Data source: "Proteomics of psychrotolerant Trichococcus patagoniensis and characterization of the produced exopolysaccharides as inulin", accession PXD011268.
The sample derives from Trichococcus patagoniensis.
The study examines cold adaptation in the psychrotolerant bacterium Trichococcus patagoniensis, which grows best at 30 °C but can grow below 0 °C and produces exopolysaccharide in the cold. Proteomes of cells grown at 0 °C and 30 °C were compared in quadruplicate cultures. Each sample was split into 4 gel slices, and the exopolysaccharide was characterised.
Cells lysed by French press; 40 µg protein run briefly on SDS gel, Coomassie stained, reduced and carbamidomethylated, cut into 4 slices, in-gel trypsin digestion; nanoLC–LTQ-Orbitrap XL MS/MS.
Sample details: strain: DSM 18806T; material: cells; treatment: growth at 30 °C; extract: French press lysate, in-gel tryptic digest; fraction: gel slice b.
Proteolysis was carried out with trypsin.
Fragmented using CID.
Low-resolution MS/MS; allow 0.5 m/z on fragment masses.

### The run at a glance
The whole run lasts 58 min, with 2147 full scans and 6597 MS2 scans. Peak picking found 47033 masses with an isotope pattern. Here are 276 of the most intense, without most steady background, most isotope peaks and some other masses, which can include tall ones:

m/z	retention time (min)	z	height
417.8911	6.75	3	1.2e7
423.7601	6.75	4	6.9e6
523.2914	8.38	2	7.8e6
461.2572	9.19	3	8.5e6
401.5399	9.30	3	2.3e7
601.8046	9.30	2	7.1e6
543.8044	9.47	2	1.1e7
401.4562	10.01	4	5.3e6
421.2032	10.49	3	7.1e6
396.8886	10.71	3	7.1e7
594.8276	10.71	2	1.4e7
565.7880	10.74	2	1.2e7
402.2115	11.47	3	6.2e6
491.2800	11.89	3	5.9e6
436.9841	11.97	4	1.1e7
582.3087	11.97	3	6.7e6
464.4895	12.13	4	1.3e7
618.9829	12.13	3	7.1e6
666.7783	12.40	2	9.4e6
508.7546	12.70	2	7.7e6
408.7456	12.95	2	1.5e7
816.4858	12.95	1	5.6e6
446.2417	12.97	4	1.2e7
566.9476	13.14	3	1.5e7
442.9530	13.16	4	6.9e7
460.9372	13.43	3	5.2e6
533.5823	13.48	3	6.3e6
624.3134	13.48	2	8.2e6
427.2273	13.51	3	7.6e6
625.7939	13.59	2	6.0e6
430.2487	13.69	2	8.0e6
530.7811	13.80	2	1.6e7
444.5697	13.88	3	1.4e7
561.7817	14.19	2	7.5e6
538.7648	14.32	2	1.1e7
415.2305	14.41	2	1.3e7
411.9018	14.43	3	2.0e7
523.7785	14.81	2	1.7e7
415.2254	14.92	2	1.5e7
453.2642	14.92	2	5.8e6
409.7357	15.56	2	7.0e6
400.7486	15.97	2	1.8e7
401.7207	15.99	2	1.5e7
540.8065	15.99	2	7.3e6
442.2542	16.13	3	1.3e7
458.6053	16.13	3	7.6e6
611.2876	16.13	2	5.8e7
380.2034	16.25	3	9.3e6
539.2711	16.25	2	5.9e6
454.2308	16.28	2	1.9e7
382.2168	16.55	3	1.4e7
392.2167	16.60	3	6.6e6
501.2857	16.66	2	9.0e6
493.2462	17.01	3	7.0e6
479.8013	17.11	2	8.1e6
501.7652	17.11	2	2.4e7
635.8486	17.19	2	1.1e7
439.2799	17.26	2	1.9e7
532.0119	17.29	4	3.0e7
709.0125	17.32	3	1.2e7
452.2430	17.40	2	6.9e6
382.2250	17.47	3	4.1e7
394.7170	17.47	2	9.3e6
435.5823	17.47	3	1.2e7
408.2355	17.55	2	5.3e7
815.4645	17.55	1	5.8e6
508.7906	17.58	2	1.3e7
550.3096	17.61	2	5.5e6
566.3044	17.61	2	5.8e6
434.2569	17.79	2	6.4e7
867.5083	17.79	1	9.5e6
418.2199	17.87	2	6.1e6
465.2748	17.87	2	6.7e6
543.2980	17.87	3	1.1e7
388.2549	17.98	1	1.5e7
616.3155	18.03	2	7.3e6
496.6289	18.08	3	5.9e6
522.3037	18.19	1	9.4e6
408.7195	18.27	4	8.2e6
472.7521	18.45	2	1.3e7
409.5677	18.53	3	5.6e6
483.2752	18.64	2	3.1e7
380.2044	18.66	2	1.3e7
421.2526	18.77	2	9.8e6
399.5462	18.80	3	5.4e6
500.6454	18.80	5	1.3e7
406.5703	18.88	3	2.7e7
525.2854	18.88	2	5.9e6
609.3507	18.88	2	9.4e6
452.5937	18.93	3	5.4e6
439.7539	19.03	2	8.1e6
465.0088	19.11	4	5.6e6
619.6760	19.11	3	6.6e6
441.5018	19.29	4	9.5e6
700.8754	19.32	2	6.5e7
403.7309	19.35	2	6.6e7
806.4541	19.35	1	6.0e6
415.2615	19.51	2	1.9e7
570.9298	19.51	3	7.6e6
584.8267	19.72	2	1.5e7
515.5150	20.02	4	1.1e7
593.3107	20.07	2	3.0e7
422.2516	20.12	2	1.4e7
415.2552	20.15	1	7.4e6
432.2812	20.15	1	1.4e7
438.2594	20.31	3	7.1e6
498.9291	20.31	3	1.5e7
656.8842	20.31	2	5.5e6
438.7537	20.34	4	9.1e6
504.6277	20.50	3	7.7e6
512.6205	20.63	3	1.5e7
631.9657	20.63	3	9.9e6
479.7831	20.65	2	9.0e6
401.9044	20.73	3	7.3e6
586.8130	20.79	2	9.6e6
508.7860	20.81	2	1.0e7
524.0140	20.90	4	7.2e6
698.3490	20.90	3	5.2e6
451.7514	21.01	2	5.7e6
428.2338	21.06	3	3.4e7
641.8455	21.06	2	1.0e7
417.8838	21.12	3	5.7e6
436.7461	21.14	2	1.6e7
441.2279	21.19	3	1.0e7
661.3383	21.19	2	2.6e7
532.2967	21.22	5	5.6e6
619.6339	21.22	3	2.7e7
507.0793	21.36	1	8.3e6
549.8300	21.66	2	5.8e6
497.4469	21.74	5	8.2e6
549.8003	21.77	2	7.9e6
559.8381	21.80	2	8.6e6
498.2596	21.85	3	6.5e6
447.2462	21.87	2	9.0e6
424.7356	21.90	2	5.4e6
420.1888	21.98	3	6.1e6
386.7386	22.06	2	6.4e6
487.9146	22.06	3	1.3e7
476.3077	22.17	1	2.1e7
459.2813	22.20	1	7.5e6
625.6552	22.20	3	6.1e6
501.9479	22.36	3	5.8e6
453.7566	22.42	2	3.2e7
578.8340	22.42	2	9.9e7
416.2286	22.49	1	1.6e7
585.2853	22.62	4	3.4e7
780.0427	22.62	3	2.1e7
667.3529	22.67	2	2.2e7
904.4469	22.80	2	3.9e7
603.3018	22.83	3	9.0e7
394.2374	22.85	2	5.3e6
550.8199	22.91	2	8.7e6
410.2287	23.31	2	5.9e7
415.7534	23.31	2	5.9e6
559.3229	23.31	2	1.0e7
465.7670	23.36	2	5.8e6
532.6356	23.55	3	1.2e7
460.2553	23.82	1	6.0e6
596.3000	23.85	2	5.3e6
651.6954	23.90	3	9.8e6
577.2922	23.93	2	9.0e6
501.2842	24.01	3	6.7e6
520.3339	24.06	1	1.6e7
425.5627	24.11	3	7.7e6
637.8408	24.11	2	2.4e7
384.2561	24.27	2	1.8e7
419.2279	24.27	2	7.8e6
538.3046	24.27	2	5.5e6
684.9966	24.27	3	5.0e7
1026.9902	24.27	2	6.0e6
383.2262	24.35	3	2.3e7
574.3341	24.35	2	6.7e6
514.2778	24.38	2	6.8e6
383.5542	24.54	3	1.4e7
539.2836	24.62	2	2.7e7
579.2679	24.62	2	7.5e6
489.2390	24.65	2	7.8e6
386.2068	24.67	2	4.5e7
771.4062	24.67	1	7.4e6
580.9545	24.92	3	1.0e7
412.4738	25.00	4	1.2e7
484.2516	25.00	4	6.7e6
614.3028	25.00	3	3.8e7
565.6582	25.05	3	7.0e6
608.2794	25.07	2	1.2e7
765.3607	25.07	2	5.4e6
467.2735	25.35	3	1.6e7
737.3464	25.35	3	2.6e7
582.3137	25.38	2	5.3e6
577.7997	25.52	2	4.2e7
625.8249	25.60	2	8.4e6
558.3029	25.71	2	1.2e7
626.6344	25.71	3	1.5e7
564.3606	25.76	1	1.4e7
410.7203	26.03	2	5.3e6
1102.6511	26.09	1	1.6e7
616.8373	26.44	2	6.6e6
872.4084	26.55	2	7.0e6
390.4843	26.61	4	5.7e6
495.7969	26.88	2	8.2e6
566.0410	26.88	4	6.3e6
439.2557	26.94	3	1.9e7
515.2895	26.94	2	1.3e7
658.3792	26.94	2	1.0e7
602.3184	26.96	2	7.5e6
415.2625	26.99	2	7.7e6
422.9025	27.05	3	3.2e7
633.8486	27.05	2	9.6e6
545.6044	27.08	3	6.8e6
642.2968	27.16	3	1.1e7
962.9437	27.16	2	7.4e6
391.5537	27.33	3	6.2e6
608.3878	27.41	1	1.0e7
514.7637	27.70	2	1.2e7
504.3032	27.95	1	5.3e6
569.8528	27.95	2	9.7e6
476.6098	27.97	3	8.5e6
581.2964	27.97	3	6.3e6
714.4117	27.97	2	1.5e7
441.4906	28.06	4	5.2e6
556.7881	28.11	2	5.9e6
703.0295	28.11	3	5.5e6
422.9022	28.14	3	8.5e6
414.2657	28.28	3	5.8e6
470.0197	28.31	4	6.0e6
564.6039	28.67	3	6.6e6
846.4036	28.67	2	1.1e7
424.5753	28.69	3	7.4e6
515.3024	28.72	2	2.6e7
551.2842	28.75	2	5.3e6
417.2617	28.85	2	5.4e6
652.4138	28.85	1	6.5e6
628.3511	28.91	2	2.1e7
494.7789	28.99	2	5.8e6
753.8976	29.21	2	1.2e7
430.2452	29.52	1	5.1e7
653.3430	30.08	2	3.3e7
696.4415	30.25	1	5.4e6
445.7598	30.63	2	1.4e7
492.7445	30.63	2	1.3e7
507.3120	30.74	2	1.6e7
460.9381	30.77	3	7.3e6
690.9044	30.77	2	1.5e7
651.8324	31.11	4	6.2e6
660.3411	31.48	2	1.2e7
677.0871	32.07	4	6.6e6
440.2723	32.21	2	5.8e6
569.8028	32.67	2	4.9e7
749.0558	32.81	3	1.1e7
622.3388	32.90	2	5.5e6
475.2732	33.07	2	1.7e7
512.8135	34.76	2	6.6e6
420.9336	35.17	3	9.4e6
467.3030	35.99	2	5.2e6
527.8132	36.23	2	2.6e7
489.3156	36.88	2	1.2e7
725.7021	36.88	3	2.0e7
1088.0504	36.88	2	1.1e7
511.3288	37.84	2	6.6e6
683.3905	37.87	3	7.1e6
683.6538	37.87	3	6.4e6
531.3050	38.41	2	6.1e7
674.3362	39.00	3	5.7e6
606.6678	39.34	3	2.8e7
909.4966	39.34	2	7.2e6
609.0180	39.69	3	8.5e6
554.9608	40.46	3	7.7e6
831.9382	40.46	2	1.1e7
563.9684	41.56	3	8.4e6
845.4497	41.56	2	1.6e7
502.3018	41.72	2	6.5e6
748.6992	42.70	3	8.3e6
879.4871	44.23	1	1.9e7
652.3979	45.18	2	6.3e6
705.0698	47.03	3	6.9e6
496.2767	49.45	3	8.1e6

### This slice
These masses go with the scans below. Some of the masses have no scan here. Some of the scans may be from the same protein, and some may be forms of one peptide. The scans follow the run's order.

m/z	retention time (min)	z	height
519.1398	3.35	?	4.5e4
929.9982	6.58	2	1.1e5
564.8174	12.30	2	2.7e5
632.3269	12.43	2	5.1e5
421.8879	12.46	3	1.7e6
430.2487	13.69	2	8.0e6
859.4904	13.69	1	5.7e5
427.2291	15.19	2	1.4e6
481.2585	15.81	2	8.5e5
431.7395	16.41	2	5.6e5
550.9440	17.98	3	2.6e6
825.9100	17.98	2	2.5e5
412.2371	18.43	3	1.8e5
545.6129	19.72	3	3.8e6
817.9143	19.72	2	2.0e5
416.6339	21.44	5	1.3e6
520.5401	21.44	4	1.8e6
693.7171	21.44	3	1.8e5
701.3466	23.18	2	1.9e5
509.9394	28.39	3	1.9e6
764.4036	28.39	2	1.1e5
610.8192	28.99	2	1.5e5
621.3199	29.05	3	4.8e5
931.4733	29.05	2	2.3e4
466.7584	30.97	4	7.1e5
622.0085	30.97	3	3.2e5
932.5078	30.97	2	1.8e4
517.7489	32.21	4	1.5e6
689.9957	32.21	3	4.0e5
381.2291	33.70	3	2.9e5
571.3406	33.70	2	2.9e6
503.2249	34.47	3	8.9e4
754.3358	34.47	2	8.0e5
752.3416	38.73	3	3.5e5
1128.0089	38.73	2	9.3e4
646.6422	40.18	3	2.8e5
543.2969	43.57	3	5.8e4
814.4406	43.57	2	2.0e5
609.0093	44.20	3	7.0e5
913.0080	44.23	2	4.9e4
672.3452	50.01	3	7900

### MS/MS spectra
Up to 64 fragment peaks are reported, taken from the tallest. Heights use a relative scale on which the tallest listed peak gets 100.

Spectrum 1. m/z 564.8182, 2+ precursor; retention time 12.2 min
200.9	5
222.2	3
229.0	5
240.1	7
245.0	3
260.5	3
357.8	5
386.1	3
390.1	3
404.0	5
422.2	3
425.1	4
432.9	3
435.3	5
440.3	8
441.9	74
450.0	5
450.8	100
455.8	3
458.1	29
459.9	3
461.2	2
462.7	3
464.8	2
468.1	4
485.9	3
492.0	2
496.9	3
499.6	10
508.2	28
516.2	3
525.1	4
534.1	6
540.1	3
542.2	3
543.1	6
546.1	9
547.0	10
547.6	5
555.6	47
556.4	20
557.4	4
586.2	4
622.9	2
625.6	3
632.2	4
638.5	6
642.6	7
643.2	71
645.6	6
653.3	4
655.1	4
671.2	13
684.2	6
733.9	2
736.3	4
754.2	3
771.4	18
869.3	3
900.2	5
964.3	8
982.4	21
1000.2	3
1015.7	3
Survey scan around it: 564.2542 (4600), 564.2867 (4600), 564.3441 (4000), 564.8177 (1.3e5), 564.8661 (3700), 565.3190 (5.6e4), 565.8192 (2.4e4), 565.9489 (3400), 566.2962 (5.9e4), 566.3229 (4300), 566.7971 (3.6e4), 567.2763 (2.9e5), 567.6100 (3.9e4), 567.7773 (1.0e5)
Plausible peptides:
* LDEKGQPTLK (high)
Peak labels: b2 (229.0) | y7++ (386.1) | y4-H2O (440.3) | y8-H2O++ (441.9) | y8++ (450.8) | y4 or a4 (458.1) | b4-H2O (468.1) | y9++ (508.2) | b5-H2O (525.1) | b5 (543.1) | p-H2O++ (555.6) | y5 (586.2) | y6 (643.2) | b6-H2O (653.3) | b6 (671.2) | y7 (771.4) | b8 (869.3) | b9-H2O (964.3) | b9 (982.4)

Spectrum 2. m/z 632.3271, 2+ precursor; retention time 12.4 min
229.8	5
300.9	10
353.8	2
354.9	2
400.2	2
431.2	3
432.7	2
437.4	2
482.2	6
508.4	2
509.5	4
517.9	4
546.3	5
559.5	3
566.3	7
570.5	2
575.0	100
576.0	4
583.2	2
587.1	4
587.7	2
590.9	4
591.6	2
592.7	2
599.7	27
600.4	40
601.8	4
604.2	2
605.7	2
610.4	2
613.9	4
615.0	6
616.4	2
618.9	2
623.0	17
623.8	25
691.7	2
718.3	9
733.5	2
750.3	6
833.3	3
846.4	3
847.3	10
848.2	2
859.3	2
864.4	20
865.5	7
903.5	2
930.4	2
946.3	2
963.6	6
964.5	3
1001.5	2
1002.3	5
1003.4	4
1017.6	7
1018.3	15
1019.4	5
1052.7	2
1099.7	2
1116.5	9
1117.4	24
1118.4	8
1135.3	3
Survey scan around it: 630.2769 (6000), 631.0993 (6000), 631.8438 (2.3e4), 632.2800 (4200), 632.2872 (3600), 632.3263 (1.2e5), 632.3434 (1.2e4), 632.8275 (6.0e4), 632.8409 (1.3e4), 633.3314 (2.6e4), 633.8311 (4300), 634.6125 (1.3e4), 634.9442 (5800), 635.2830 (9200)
Plausible peptides:
* DGGAVNYRGQVK (high)
Peak labels: b4 (300.9) | b5 (400.2) | y4 (431.2) | y8++ (482.2) | y11++ (575.0) | p-H2O++ (623.0) | y6 (750.3) | b8 (833.3) | y7-NH3 (847.3) | y7-NH3 isotope (848.2) | y7 (864.4) | y7 isotope (865.5) | y8-NH3 (946.3) | y8 (963.6) | y8 isotope (964.5) | b10 (1018.3) | b10 isotope (1019.4) | b11 (1117.4) | b11 isotope (1118.4)

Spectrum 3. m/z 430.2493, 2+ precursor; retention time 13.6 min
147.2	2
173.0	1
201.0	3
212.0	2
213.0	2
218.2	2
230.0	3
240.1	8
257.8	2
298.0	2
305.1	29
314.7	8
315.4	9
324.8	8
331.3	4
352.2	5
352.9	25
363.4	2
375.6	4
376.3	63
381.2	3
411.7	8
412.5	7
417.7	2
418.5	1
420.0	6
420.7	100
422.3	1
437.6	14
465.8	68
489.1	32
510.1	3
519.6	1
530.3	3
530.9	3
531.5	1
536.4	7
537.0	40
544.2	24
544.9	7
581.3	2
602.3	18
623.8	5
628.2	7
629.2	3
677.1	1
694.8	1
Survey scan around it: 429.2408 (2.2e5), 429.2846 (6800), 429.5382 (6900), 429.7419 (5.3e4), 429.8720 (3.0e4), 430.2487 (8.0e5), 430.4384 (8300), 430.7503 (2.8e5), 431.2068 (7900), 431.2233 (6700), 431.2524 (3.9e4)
Plausible peptides:
* EQIIASAK (high)
Peak labels: y2-NH3 (201.0) | y2 (218.2) | a2 (230.0) | b2-H2O (240.1) | y3 (305.1) | b3-H2O (352.9) | y4 (376.3) | y5 (489.1) | y6 (602.3)

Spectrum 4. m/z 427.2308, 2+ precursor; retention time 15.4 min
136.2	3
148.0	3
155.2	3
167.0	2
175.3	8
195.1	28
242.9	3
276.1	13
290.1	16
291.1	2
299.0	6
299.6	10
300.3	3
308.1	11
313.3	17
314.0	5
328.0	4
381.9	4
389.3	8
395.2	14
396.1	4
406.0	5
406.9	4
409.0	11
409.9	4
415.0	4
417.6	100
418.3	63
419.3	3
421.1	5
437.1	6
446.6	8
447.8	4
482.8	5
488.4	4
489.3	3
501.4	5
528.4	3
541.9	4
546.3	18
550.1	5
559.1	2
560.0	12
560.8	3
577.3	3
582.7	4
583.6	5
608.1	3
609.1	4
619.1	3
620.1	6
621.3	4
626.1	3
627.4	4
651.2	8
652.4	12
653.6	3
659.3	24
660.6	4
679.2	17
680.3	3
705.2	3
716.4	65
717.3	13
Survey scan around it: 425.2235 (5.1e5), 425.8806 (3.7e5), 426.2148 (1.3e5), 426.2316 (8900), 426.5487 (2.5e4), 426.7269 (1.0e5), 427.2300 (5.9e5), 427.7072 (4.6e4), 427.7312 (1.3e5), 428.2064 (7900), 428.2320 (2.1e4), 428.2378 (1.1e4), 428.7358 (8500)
Plausible peptides:
* HGIELER (high)
Peak labels: a2 (167.0) | y1 (175.3) | b2 (195.1) | b3-H2O (290.1) | b3 (308.1) | p-H2O++ (418.3) | b4 (437.1) | y4 (546.3) | y5 (659.3) | b6 (679.2) | b6 isotope (680.3) | y6 (716.4) | y6 isotope (717.3)

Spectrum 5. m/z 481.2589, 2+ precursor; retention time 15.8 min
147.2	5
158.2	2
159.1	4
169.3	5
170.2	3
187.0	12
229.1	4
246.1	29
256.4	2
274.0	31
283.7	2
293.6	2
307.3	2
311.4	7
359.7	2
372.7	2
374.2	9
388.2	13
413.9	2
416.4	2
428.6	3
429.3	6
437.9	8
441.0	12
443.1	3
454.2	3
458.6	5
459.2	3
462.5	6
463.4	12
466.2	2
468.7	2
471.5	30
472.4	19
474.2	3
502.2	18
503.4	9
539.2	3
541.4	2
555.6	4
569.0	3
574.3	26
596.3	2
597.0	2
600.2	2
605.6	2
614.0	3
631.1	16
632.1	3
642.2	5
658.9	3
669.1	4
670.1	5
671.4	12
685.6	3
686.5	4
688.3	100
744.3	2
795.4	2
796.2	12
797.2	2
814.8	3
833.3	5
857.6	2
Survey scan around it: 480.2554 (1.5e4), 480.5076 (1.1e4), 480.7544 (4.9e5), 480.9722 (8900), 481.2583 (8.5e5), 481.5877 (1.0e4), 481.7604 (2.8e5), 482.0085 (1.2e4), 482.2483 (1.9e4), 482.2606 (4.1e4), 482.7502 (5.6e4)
Plausible peptides:
* SWNADIKK (high)
Peak labels: y1 (147.2) | imm(W) (159.1) | a2 (246.1) | b2 (274.0) | y3 or b3 (388.2) | b4-H2O (441.0) | b4 (459.2) | b5 or y5 (574.3) | y6-NH3 (671.4) | y6 (688.3)

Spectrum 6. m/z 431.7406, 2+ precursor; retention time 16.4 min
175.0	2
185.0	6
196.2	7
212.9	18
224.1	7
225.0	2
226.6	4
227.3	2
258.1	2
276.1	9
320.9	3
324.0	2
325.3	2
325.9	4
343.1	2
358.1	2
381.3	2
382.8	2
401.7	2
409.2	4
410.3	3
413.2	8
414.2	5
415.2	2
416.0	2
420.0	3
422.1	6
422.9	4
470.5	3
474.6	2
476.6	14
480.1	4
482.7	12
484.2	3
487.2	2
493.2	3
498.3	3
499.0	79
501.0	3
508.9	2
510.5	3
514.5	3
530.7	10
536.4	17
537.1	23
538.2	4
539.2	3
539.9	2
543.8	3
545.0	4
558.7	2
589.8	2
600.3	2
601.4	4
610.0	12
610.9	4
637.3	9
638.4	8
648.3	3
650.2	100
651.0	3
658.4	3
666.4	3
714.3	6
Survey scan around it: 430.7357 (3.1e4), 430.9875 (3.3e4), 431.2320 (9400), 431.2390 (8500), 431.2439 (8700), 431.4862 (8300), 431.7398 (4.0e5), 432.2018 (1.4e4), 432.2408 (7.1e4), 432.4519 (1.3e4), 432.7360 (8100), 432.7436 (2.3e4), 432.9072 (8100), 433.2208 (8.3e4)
Plausible peptides:
* LVIGGM(ox)EK (high)
Peak labels: a2 (185.0) | b2 (212.9) | y2 (276.1) | b5-H2O (422.1) | y4 (480.1) | y5 (537.1) | y5 isotope (538.2) | y6 (650.2) | y6 isotope (651.0)

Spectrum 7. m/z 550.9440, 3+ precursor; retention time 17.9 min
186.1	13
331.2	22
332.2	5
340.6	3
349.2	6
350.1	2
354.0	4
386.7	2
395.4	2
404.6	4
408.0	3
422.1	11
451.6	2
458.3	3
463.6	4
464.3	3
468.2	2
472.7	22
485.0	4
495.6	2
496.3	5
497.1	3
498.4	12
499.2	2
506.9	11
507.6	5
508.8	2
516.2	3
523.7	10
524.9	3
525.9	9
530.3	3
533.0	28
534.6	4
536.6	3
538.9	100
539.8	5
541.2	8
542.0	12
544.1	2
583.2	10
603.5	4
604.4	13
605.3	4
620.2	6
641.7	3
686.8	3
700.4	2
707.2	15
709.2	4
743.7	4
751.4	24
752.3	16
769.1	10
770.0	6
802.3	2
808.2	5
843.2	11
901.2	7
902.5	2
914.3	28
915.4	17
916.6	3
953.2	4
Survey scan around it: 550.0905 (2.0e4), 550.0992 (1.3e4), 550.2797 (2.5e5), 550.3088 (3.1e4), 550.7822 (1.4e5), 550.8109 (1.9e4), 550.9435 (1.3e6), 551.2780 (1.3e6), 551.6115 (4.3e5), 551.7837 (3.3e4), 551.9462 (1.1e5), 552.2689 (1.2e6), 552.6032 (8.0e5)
Plausible peptides:
* M(ox)IHNAPYTSSSIVSK (high)
Peak labels: y8++ (404.6) | b7++ (422.1) | b8++ (472.7) | y10++ (534.6) | b5 (583.2) | y6 (620.2) | y7 (707.2) | b13++ (709.2) | b7 (843.2)

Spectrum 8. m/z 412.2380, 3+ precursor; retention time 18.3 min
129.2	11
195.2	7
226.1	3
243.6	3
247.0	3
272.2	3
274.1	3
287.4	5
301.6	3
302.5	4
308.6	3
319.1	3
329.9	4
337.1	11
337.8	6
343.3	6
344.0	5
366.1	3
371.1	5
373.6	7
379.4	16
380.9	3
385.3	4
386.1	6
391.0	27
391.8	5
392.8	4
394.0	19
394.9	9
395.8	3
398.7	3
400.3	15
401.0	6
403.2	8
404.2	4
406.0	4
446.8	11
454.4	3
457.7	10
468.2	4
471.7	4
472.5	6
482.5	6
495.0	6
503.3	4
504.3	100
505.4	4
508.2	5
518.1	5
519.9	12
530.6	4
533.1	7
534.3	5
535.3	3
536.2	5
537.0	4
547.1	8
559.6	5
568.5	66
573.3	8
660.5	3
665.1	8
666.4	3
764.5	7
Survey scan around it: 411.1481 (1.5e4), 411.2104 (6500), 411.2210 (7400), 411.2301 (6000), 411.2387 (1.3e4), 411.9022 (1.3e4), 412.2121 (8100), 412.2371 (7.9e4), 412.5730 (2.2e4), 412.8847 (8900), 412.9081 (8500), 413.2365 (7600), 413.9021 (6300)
Plausible peptides:
* VKDKVFM(ox)VPR (high)
Peak labels: y2 (272.2) | b3 (343.3) | y9+++ (379.4) | y7++ (446.8) | y8++ (504.3) | y9++ (568.5) | y5 (665.1) | y6 (764.5)

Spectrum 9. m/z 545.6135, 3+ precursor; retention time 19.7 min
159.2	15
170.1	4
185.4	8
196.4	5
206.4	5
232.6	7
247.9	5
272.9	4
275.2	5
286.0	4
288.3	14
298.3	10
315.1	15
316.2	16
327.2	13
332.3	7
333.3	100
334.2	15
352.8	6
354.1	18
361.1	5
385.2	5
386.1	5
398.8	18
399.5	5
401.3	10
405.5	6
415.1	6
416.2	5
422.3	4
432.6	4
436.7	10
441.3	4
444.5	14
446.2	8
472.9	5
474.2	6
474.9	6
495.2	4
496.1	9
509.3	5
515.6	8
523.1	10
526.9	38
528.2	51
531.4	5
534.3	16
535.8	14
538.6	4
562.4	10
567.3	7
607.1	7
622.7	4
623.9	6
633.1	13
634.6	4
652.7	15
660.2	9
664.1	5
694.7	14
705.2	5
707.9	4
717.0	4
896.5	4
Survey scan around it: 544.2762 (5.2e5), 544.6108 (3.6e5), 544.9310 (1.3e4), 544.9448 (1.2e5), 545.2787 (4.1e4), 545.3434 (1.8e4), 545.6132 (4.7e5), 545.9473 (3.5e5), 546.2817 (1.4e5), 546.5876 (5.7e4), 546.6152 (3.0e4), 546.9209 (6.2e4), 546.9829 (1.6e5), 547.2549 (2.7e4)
Plausible peptides:
* MIHNAPYTSSSIVSK (fairly high)
Peak labels: y3-H2O (315.1) | y3-NH3 (316.2) | y3 (333.3) | y7++ or a3 (354.1) | y4 (446.2) | b4 (496.1) | b5 (567.3)

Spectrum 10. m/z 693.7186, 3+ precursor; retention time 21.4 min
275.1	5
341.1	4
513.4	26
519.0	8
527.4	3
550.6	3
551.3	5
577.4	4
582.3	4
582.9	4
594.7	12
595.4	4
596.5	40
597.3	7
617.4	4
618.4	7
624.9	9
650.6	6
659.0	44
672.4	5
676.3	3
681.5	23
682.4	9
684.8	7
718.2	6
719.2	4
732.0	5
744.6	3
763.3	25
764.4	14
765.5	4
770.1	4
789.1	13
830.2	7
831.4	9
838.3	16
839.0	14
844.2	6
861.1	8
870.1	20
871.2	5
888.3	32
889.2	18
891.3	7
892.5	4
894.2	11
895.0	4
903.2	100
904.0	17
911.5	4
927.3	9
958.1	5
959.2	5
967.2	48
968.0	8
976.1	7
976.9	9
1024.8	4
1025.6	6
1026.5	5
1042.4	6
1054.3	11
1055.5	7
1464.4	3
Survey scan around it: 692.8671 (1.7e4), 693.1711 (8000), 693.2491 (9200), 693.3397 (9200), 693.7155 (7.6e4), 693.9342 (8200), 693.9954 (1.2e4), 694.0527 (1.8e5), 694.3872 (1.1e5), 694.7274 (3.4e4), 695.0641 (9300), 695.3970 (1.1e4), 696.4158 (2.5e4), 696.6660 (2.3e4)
Plausible peptides:
* ALRPLPDKYHGLTNVEQK (high)
Peak labels: y2 (275.1) | b3 (341.1) | y9++ (513.4) | b9-H2O++ or b9-NH3++ (519.0) | b5 (551.3) | y10++ (594.7) | b10++ (596.5) | y5 (617.4) | b11++ (624.9) | y11++ (659.0) | b12-H2O++ (672.4) | b12++ (681.5) | y6 (718.2) | b13++ (732.0) | b7 (763.3) | b7 isotope (764.4) | b14++ (789.1) | y7 (831.4) | b15++ (838.3) | y15-H2O++ (861.1) | y15++ (870.1) | y8 (888.3) | y8 isotope (889.2) | b8 (891.3) | b8 isotope (892.5) | b16++ (903.2) | b17++ (967.2) | y9 (1025.6) | y9 isotope (1026.5) | b9 (1054.3) | b9 isotope (1055.5)

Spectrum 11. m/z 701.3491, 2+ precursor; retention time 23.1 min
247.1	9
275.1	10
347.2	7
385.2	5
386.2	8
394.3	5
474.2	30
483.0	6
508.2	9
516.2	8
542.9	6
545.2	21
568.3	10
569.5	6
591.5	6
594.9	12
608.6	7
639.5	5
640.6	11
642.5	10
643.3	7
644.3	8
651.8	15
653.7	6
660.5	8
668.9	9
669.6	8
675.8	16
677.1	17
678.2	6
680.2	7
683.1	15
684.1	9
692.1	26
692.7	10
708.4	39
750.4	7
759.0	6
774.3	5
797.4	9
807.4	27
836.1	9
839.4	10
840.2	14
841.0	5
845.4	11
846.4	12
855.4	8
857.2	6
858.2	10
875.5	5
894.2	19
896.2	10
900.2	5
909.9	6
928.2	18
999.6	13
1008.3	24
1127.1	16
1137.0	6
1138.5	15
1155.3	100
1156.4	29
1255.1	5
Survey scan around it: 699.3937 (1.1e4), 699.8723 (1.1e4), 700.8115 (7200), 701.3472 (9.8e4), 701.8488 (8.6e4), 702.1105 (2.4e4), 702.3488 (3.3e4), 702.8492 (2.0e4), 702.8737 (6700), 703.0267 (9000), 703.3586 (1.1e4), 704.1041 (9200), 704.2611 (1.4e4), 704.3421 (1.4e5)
Plausible peptides:
* VM(ox)FNSVYAAQQK (high)
Peak labels: b2 (247.1) | y2 (275.1) | y4 (474.2) | b4 (508.2) | y5 (545.2) | b5 (594.9) | y11++ (651.8) | b6-NH3 (677.1) | b6-NH3 isotope (678.2) | p-H2O++ (692.1) | y6 (708.4) | y7 (807.4) | b7-NH3 (840.2) | b7-NH3 isotope (841.0) | b7 (857.2) | y8 (894.2) | a8 (900.2) | b8 (928.2) | y9 (1008.3) | y10 (1155.3) | y10 isotope (1156.4)

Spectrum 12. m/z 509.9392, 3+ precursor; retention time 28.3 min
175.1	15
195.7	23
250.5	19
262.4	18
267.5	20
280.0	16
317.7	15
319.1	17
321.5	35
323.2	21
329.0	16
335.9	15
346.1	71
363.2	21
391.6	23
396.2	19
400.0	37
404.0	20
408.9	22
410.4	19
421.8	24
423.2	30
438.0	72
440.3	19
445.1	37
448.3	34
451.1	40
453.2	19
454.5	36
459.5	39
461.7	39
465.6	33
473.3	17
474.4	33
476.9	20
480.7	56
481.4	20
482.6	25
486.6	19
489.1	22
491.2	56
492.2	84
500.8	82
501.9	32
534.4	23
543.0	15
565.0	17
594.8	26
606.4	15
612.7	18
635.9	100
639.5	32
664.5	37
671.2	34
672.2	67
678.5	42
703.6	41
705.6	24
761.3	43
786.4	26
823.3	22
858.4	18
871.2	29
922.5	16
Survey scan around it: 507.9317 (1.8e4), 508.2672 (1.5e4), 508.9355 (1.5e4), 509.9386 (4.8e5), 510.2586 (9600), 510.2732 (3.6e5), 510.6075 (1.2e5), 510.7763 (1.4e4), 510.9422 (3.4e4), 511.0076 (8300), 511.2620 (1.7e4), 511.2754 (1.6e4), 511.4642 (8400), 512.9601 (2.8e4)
Plausible peptides:
* VTM(ox)KYPSVFLNGR (high)
Peak labels: y1 (175.1) | y4 (459.5) | b8++ (461.7) | y5 (606.4) | b5 (639.5) | y11++ (664.5) | y6 (705.6) | b8 (922.5)

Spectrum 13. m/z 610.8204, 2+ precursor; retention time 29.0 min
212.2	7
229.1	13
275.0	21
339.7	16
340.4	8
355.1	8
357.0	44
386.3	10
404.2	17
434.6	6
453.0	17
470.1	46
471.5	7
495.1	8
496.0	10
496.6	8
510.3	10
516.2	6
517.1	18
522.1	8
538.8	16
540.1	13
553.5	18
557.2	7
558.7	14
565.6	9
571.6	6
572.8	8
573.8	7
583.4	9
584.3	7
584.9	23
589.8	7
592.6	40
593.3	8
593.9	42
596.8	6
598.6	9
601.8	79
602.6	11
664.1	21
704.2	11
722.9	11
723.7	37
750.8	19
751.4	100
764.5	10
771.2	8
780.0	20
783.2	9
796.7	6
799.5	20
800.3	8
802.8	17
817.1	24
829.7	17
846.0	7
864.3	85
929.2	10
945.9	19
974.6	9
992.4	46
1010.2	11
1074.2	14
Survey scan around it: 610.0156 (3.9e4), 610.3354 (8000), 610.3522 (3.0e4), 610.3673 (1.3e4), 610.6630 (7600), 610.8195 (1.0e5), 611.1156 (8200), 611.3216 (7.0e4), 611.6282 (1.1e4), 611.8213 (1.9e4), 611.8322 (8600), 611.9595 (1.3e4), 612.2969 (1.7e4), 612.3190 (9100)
Plausible peptides:
* NNQISFLEQK (high)
Peak labels: b2 (229.1) | y2 (275.0) | b3 (357.0) | y3 (404.2) | b4-NH3 (453.0) | b4 (470.1) | y8++ (496.6) | y4 (517.1) | b5-NH3 (540.1) | b5 (557.2) | p-H2O++ (601.8) | y5 (664.1) | b6 (704.2) | y6 (751.4) | b7 (817.1) | y7 (864.3) | y8 (992.4) | b9 (1074.2)

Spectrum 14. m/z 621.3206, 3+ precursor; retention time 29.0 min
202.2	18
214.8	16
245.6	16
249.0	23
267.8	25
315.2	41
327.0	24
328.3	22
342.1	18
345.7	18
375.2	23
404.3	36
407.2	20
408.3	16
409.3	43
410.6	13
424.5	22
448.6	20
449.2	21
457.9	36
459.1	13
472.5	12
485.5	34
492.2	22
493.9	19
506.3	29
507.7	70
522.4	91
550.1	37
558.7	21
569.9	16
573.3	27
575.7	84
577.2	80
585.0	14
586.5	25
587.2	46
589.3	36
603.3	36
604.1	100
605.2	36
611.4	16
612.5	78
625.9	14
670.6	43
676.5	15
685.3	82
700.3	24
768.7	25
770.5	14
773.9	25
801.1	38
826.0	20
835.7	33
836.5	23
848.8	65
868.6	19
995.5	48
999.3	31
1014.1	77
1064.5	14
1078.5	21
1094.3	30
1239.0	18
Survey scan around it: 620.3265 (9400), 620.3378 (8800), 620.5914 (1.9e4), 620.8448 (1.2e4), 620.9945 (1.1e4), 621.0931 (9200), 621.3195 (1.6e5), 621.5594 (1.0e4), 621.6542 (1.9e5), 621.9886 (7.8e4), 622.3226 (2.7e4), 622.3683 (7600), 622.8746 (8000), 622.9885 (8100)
Plausible peptides:
* VSKISEEQLYYLM(ox)SR (high)
Peak labels: b4++ (214.8) | b3 (315.2) | y3 (409.3) | y7-H2O++ (472.5) | b9++ (507.7) | y4 (522.4) | b10++ (589.3) | y5 (685.3) | b13++ (801.1)

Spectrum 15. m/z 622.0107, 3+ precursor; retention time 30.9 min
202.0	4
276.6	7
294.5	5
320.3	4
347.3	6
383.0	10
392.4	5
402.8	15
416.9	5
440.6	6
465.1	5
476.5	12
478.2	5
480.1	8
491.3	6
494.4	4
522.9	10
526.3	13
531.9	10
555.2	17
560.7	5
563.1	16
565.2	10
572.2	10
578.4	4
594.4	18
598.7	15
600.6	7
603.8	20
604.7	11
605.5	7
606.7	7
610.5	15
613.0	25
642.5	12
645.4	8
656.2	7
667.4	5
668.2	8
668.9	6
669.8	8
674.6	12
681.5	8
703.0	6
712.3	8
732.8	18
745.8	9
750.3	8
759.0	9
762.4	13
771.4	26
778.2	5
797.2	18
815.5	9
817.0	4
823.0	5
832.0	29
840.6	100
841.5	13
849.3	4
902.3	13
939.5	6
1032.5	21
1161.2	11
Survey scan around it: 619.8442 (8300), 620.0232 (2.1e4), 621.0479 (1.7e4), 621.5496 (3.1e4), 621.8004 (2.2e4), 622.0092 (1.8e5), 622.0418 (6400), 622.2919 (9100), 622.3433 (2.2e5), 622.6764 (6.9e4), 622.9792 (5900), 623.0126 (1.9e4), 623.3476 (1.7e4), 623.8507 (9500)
Plausible peptides:
* ALSEKINFEEVKELSK (high)
Peak labels: y3 (347.3) | y7++ (416.9) | y4 (476.5) | y13+++ (531.9) | y15+++ (598.7) | b6 (642.5) | y12++ (732.8) | y13++ (797.2) | y7-NH3 (815.5) | y14++ (840.6) | b9 (1032.5)

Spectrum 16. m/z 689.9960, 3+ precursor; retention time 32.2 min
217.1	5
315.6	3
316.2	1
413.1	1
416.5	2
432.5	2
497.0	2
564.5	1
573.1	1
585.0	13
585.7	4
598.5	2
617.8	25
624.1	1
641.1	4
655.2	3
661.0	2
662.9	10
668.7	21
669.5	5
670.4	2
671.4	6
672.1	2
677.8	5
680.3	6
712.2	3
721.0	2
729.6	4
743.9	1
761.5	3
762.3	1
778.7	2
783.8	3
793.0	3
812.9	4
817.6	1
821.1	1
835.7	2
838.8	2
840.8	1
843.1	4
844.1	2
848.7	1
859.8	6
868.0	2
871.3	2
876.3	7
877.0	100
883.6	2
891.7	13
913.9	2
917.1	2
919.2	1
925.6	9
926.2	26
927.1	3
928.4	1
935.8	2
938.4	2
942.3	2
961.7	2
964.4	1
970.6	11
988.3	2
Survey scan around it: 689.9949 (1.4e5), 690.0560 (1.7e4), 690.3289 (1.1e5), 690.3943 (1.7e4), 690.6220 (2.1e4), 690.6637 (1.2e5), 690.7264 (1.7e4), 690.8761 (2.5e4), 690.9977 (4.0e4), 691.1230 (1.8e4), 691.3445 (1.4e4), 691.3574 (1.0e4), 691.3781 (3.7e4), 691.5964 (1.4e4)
Plausible peptides:
* SEVPVVDDYKFGFHDDAK (high)
Peak labels: b2 (217.1) | y15+++ or y5 (585.0) | b16+++ (617.8) | y11-H2O++ (662.9) | b12++ (668.7) | y11++ (672.1) | y12++ (729.6) | y15++ (877.0) | b16++ (926.2) | b17++ (961.7)

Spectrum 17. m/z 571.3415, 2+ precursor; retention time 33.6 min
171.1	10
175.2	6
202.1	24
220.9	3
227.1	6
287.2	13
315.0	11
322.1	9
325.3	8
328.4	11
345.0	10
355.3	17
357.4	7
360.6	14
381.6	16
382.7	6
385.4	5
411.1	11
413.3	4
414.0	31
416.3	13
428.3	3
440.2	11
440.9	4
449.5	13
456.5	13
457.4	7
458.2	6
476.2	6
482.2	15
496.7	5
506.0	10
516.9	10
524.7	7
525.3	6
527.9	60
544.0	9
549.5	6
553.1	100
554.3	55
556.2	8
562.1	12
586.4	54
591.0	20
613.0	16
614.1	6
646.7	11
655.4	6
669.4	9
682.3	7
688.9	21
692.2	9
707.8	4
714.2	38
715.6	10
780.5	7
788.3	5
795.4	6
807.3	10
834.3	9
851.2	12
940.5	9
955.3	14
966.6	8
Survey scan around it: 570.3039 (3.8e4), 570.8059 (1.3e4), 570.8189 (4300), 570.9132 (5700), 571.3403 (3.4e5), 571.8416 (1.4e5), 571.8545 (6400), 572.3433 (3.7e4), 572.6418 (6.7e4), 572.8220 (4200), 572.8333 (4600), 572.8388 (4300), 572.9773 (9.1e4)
Plausible peptides:
* SNLIQGIAAVR (high)
Peak labels: y1 (175.2) | b2 (202.1) | a3 (287.2) | b3 (315.0) | y3 (345.0) | b4-NH3 (411.1) | y8++ (414.0) | y4 (416.3) | b4 (428.3) | y10++ (527.9) | b5 (556.2) | y6 (586.4) | y7 (714.2) | b8-NH3 (780.5) | y9 (940.5)

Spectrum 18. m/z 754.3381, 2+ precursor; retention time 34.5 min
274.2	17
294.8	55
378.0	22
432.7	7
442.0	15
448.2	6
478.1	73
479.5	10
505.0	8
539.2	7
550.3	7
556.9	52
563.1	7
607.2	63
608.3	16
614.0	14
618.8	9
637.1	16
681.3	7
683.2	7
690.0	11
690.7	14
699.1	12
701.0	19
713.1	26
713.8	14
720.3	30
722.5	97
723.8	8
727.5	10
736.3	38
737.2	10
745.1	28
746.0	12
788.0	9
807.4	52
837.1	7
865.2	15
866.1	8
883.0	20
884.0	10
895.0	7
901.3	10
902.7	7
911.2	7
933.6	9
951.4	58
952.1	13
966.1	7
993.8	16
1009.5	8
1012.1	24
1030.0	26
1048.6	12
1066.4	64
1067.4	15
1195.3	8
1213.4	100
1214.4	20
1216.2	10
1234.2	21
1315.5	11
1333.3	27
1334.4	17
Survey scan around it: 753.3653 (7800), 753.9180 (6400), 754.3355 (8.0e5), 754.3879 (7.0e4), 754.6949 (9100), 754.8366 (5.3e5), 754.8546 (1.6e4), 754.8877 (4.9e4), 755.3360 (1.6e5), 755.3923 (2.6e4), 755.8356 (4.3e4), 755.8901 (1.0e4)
Plausible peptides:
* M(ox)M(ox)FDGSSIEGFVR (high)
Peak labels: y2 (274.2) | b2 (294.8) | b3 (442.0) | y4 (478.1) | b4-H2O (539.2) | b4 (556.9) | y5 (607.2) | y5 isotope (608.3) | b5 (614.0) | b6-H2O (683.2) | b6 (701.0) | y6 (720.3) | p-H2O++ (745.1) | b7 (788.0) | y7 (807.4) | b8 (901.3) | y9 (951.4) | b9-H2O (1012.1) | y10 (1066.4) | y10 isotope (1067.4) | y11 (1213.4) | y11 isotope (1214.4) | b11-H2O (1216.2) | b11 (1234.2) | b12-H2O (1315.5) | b12 (1333.3) | b12 isotope (1334.4)

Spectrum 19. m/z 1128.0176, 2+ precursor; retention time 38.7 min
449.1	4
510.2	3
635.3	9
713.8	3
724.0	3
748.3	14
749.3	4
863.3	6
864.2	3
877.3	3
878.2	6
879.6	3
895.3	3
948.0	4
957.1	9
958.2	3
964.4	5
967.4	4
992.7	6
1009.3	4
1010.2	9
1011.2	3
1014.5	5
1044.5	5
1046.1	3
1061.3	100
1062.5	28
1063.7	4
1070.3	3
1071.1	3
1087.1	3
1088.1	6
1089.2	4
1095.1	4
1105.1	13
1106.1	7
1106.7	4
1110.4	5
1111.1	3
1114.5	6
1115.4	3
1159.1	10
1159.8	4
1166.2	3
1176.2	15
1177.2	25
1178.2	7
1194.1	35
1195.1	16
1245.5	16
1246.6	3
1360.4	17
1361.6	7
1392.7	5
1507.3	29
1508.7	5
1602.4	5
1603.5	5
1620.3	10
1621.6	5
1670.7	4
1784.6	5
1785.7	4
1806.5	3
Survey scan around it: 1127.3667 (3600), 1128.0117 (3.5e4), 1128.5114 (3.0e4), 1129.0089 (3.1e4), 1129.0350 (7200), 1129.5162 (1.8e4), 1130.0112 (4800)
Plausible peptides:
* LNDQGGYFDLAPTDLGENC(cam)R (high)
Peak labels: y3 (449.1) | b5-H2O (510.2) | y5 (635.3) | y6 or b7 (748.3) | y7 (863.3) | b8-H2O (877.3) | b8-NH3 (878.2) | b8 (895.3) | y17++ (957.1) | y8 (964.4) | b9 (1010.2) | b9 isotope (1011.2) | y18++ (1014.5) | y9 (1061.3) | y9 isotope (1062.5) | b10-H2O (1105.1) | b10-H2O isotope (1106.1) | y10-H2O (1114.5) | b11-H2O (1176.2) | b11-NH3 (1177.2) | b11-NH3 isotope (1178.2) | b11 (1194.1) | b11 isotope (1195.1) | y11 (1245.5) | y11 isotope (1246.6) | y12 (1360.4) | y13 or b14 (1507.3) | b15-H2O (1602.4) | b15-NH3 (1603.5) | y14 (1670.7) | y16 (1784.6) | y16 isotope (1785.7) | b17 (1806.5)

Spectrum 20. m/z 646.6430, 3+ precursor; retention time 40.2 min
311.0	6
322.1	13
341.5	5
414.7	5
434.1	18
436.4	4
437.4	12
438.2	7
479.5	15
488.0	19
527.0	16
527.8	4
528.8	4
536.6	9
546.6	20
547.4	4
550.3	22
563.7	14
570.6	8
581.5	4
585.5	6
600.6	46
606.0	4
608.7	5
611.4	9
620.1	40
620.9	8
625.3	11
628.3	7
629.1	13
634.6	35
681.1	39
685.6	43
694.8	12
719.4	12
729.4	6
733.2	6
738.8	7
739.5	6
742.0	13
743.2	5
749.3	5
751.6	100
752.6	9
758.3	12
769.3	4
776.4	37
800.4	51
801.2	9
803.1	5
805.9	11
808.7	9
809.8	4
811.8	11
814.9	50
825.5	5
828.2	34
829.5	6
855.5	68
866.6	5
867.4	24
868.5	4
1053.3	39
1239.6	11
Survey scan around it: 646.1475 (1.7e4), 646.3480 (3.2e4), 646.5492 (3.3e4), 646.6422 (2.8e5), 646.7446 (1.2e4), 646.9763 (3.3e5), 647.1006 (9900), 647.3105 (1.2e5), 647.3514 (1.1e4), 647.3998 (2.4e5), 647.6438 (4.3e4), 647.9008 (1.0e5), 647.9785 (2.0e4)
Plausible peptides:
* EVSASKDEPQWMLDFR (high)
Peak labels: y2 (322.1) | b8-H2O++ (414.7) | y6++ (434.1) | y3 (437.4) | b10++ (536.6) | y8++ (546.6) | y4 (550.3) | y9++ (611.4) | b11++ (629.1) | y5 (681.1) | b12++ (694.8) | b13++ (751.6) | y12++ (776.4) | b14++ (808.7) | y13++ (811.8) | y14++ (855.5) | y6 (867.4) | y6 isotope (868.5) | b11-H2O (1239.6)

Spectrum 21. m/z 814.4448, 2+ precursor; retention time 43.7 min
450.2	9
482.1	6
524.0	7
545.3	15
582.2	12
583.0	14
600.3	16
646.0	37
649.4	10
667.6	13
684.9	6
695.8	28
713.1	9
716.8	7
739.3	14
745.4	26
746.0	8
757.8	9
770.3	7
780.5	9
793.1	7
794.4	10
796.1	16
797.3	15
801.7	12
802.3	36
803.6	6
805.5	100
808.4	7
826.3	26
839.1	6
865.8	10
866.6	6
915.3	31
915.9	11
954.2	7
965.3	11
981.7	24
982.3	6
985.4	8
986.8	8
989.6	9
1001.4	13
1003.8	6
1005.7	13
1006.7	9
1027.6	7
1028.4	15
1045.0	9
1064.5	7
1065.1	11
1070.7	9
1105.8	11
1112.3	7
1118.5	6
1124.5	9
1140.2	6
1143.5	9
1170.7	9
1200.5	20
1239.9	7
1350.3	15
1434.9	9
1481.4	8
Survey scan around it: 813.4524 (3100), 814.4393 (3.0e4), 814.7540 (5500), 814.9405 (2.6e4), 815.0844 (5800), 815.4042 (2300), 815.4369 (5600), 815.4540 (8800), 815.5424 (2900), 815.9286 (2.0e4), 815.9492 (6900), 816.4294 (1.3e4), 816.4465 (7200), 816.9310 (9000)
Plausible peptides:
* QADLGDIIGVTGPIMK (high)
Peak labels: y5 (545.3) | b6-H2O (582.2) | b6-NH3 (583.0) | b6 (600.3) | y6 (646.0) | b7 (713.1) | y7 (745.4) | y8 (802.3) | p-H2O++ (805.5) | b8-H2O (808.4) | b8 (826.3) | y9 (915.3) | b10-NH3 (965.3) | b10 (982.3) | y10 (1028.4) | y11 (1143.5) | y12 (1200.5)

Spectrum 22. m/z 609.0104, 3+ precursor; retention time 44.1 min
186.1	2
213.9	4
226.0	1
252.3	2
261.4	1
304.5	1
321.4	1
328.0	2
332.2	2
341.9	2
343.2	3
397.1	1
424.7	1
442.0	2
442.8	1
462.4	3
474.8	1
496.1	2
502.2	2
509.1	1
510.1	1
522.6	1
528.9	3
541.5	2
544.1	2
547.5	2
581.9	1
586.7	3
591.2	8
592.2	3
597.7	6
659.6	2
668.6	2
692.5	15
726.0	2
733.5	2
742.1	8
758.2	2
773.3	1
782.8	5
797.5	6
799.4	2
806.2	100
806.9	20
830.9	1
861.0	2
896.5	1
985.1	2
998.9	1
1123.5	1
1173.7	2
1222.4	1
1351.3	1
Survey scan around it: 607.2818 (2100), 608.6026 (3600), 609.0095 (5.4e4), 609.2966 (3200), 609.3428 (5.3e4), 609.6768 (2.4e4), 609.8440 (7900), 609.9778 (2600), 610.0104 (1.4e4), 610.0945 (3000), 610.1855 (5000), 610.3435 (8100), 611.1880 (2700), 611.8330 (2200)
Plausible peptides:
* NVEVPISQLEKVLDNK (fairly high)
Peak labels: a2 (186.1) | b2 (213.9) | b3 (343.2) | b4 (442.0) | y12++ (692.5) | y13++ (742.1) | b14++ (782.8) | y14-H2O++ (797.5) | y14++ (806.2) | y10 (1173.7)

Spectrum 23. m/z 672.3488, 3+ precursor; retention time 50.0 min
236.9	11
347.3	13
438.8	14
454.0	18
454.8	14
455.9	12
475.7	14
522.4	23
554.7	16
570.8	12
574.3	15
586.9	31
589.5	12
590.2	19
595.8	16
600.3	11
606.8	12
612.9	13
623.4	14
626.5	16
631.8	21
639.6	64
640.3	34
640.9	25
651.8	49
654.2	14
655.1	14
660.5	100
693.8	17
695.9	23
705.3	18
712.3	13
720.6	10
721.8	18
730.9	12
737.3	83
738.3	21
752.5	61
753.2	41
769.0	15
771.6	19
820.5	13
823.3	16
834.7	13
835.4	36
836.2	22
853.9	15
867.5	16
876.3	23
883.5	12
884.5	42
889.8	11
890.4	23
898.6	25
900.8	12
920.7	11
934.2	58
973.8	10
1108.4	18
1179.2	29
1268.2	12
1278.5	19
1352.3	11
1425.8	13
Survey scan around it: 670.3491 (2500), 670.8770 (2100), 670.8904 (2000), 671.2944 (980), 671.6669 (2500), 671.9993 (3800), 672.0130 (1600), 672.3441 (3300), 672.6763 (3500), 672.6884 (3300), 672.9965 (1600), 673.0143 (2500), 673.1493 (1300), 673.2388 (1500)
Plausible peptides:
* YTTIQNWSANVYNLVTK (high)
Peak labels: a2 (236.9) | y3 (347.3) | y8++ (475.7) | y10++ (554.7) | y5 (574.3) | b10++ or b5-NH3 (590.2) | b11++ (639.6) | y12++ (705.3) | b12-H2O++ (712.3) | y6 (737.3) | y6 isotope (738.3) | y13++ (769.0) | b14++ (835.4) | b15++ (884.5) | b7-NH3 (890.4) | y10 (1108.4) | b11 (1278.5)

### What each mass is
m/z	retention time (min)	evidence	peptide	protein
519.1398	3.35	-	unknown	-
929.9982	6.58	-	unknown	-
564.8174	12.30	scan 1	LDEKGQPTLK	Glutamine synthetase (A0A2T5IJL2)
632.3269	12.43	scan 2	DGGAVNYRGQVK	Iron-regulated ABC transporter membrane component SufB (A0A2T5IIW4)
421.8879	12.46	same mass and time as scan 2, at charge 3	DGGAVNYRGQVK	Iron-regulated ABC transporter membrane component SufB (A0A2T5IIW4)
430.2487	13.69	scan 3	EQIIASAK	Glutamine synthetase (A0A2T5IJL2)
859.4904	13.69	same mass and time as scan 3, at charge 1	EQIIASAK	Glutamine synthetase (A0A2T5IJL2)
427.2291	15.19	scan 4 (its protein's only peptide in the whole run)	HGIELER	queC (rests on one peptide)
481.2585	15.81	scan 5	SWNADIKK	Phospho-2-dehydro-3-deoxyheptonate aldolase (A0A2T5IJ43)
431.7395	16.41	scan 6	LVIGGM(ox)EK	lysS
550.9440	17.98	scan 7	M(ox)IHNAPYTSSSIVSK	Iron-regulated ABC transporter membrane component SufB (A0A2T5IIW4)
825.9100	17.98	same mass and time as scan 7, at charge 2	M(ox)IHNAPYTSSSIVSK	Iron-regulated ABC transporter membrane component SufB (A0A2T5IIW4)
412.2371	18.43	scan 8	VKDKVFM(ox)VPR	Phospho-2-dehydro-3-deoxyheptonate aldolase (A0A2T5IJ43)
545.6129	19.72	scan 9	MIHNAPYTSSSIVSK	Iron-regulated ABC transporter membrane component SufB (A0A2T5IIW4)
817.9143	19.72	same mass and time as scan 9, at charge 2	MIHNAPYTSSSIVSK	Iron-regulated ABC transporter membrane component SufB (A0A2T5IIW4)
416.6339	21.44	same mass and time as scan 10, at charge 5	ALRPLPDKYHGLTNVEQK	lysS
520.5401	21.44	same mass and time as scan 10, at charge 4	ALRPLPDKYHGLTNVEQK	lysS
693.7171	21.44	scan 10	ALRPLPDKYHGLTNVEQK	lysS
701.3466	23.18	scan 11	VM(ox)FNSVYAAQQK	Phospho-2-dehydro-3-deoxyheptonate aldolase (A0A2T5IJ43)
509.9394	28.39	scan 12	VTM(ox)KYPSVFLNGR	Iron-regulated ABC transporter membrane component SufB (A0A2T5IIW4)
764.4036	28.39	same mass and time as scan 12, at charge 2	VTM(ox)KYPSVFLNGR	Iron-regulated ABC transporter membrane component SufB (A0A2T5IIW4)
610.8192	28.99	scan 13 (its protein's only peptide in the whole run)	NNQISFLEQK	Uncharacterized protein DUF4153 (A0A2T5INT4) (rests on one peptide)
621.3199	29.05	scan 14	VSKISEEQLYYLM(ox)SR	Iron-regulated ABC transporter membrane component SufB (A0A2T5IIW4)
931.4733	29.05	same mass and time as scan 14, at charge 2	VSKISEEQLYYLM(ox)SR	Iron-regulated ABC transporter membrane component SufB (A0A2T5IIW4)
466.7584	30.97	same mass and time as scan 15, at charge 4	ALSEKINFEEVKELSK	Phospho-2-dehydro-3-deoxyheptonate aldolase (A0A2T5IJ43)
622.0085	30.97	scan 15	ALSEKINFEEVKELSK	Phospho-2-dehydro-3-deoxyheptonate aldolase (A0A2T5IJ43)
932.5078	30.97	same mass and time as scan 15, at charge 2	ALSEKINFEEVKELSK	Phospho-2-dehydro-3-deoxyheptonate aldolase (A0A2T5IJ43)
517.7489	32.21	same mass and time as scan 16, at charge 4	SEVPVVDDYKFGFHDDAK	Iron-regulated ABC transporter membrane component SufB (A0A2T5IIW4)
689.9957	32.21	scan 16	SEVPVVDDYKFGFHDDAK	Iron-regulated ABC transporter membrane component SufB (A0A2T5IIW4)
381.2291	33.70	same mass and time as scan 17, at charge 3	SNLIQGIAAVR	Phospho-2-dehydro-3-deoxyheptonate aldolase (A0A2T5IJ43)
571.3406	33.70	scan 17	SNLIQGIAAVR	Phospho-2-dehydro-3-deoxyheptonate aldolase (A0A2T5IJ43)
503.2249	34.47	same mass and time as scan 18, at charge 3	M(ox)M(ox)FDGSSIEGFVR	Glutamine synthetase (A0A2T5IJL2)
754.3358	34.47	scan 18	M(ox)M(ox)FDGSSIEGFVR	Glutamine synthetase (A0A2T5IJL2)
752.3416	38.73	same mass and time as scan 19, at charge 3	LNDQGGYFDLAPTDLGENC(cam)R	Glutamine synthetase (A0A2T5IJL2)
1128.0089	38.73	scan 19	LNDQGGYFDLAPTDLGENC(cam)R	Glutamine synthetase (A0A2T5IJL2)
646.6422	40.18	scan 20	EVSASKDEPQWMLDFR	Iron-regulated ABC transporter membrane component SufB (A0A2T5IIW4)
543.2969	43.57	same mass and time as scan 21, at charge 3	QADLGDIIGVTGPIMK	lysS
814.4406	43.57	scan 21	QADLGDIIGVTGPIMK	lysS
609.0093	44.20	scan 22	NVEVPISQLEKVLDNK	Glutamine synthetase (A0A2T5IJL2)
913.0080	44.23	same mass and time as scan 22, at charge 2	NVEVPISQLEKVLDNK	Glutamine synthetase (A0A2T5IJL2)
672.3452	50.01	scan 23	YTTIQNWSANVYNLVTK	Iron-regulated ABC transporter membrane component SufB (A0A2T5IIW4)

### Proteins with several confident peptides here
- Scans 1, 3, 18, 19 and 22: 5 peptides of Glutamine synthetase (C8U37_111101, A0A2T5IJL2). These scans cover residues 7-14, 34-62 and 140-169 of its 444 residues.
- Scans 2, 7, 9, 12, 14, 16, 20 and 23: 7 peptides of Iron-regulated ABC transporter membrane component SufB (C8U37_11210, A0A2T5IIW4). These scans cover residues 2-19, 35-50, 257-273, 294-306, 330-344, 349-360 and 406-420 of its 464 residues.
- Scans 5, 8, 11, 15 and 17: 5 peptides of Phospho-2-dehydro-3-deoxyheptonate aldolase (C8U37_11281, A0A2T5IJ43). These scans cover residues 5-20, 76-85, 111-121, 190-201 and 287-294 of its 342 residues.
- Scans 6, 10 and 21: 3 peptides of Lysine--tRNA ligase (lysS, A0A2T5IPC8). These scans cover residues 111-126, 145-162 and 243-250 of its 501 residues.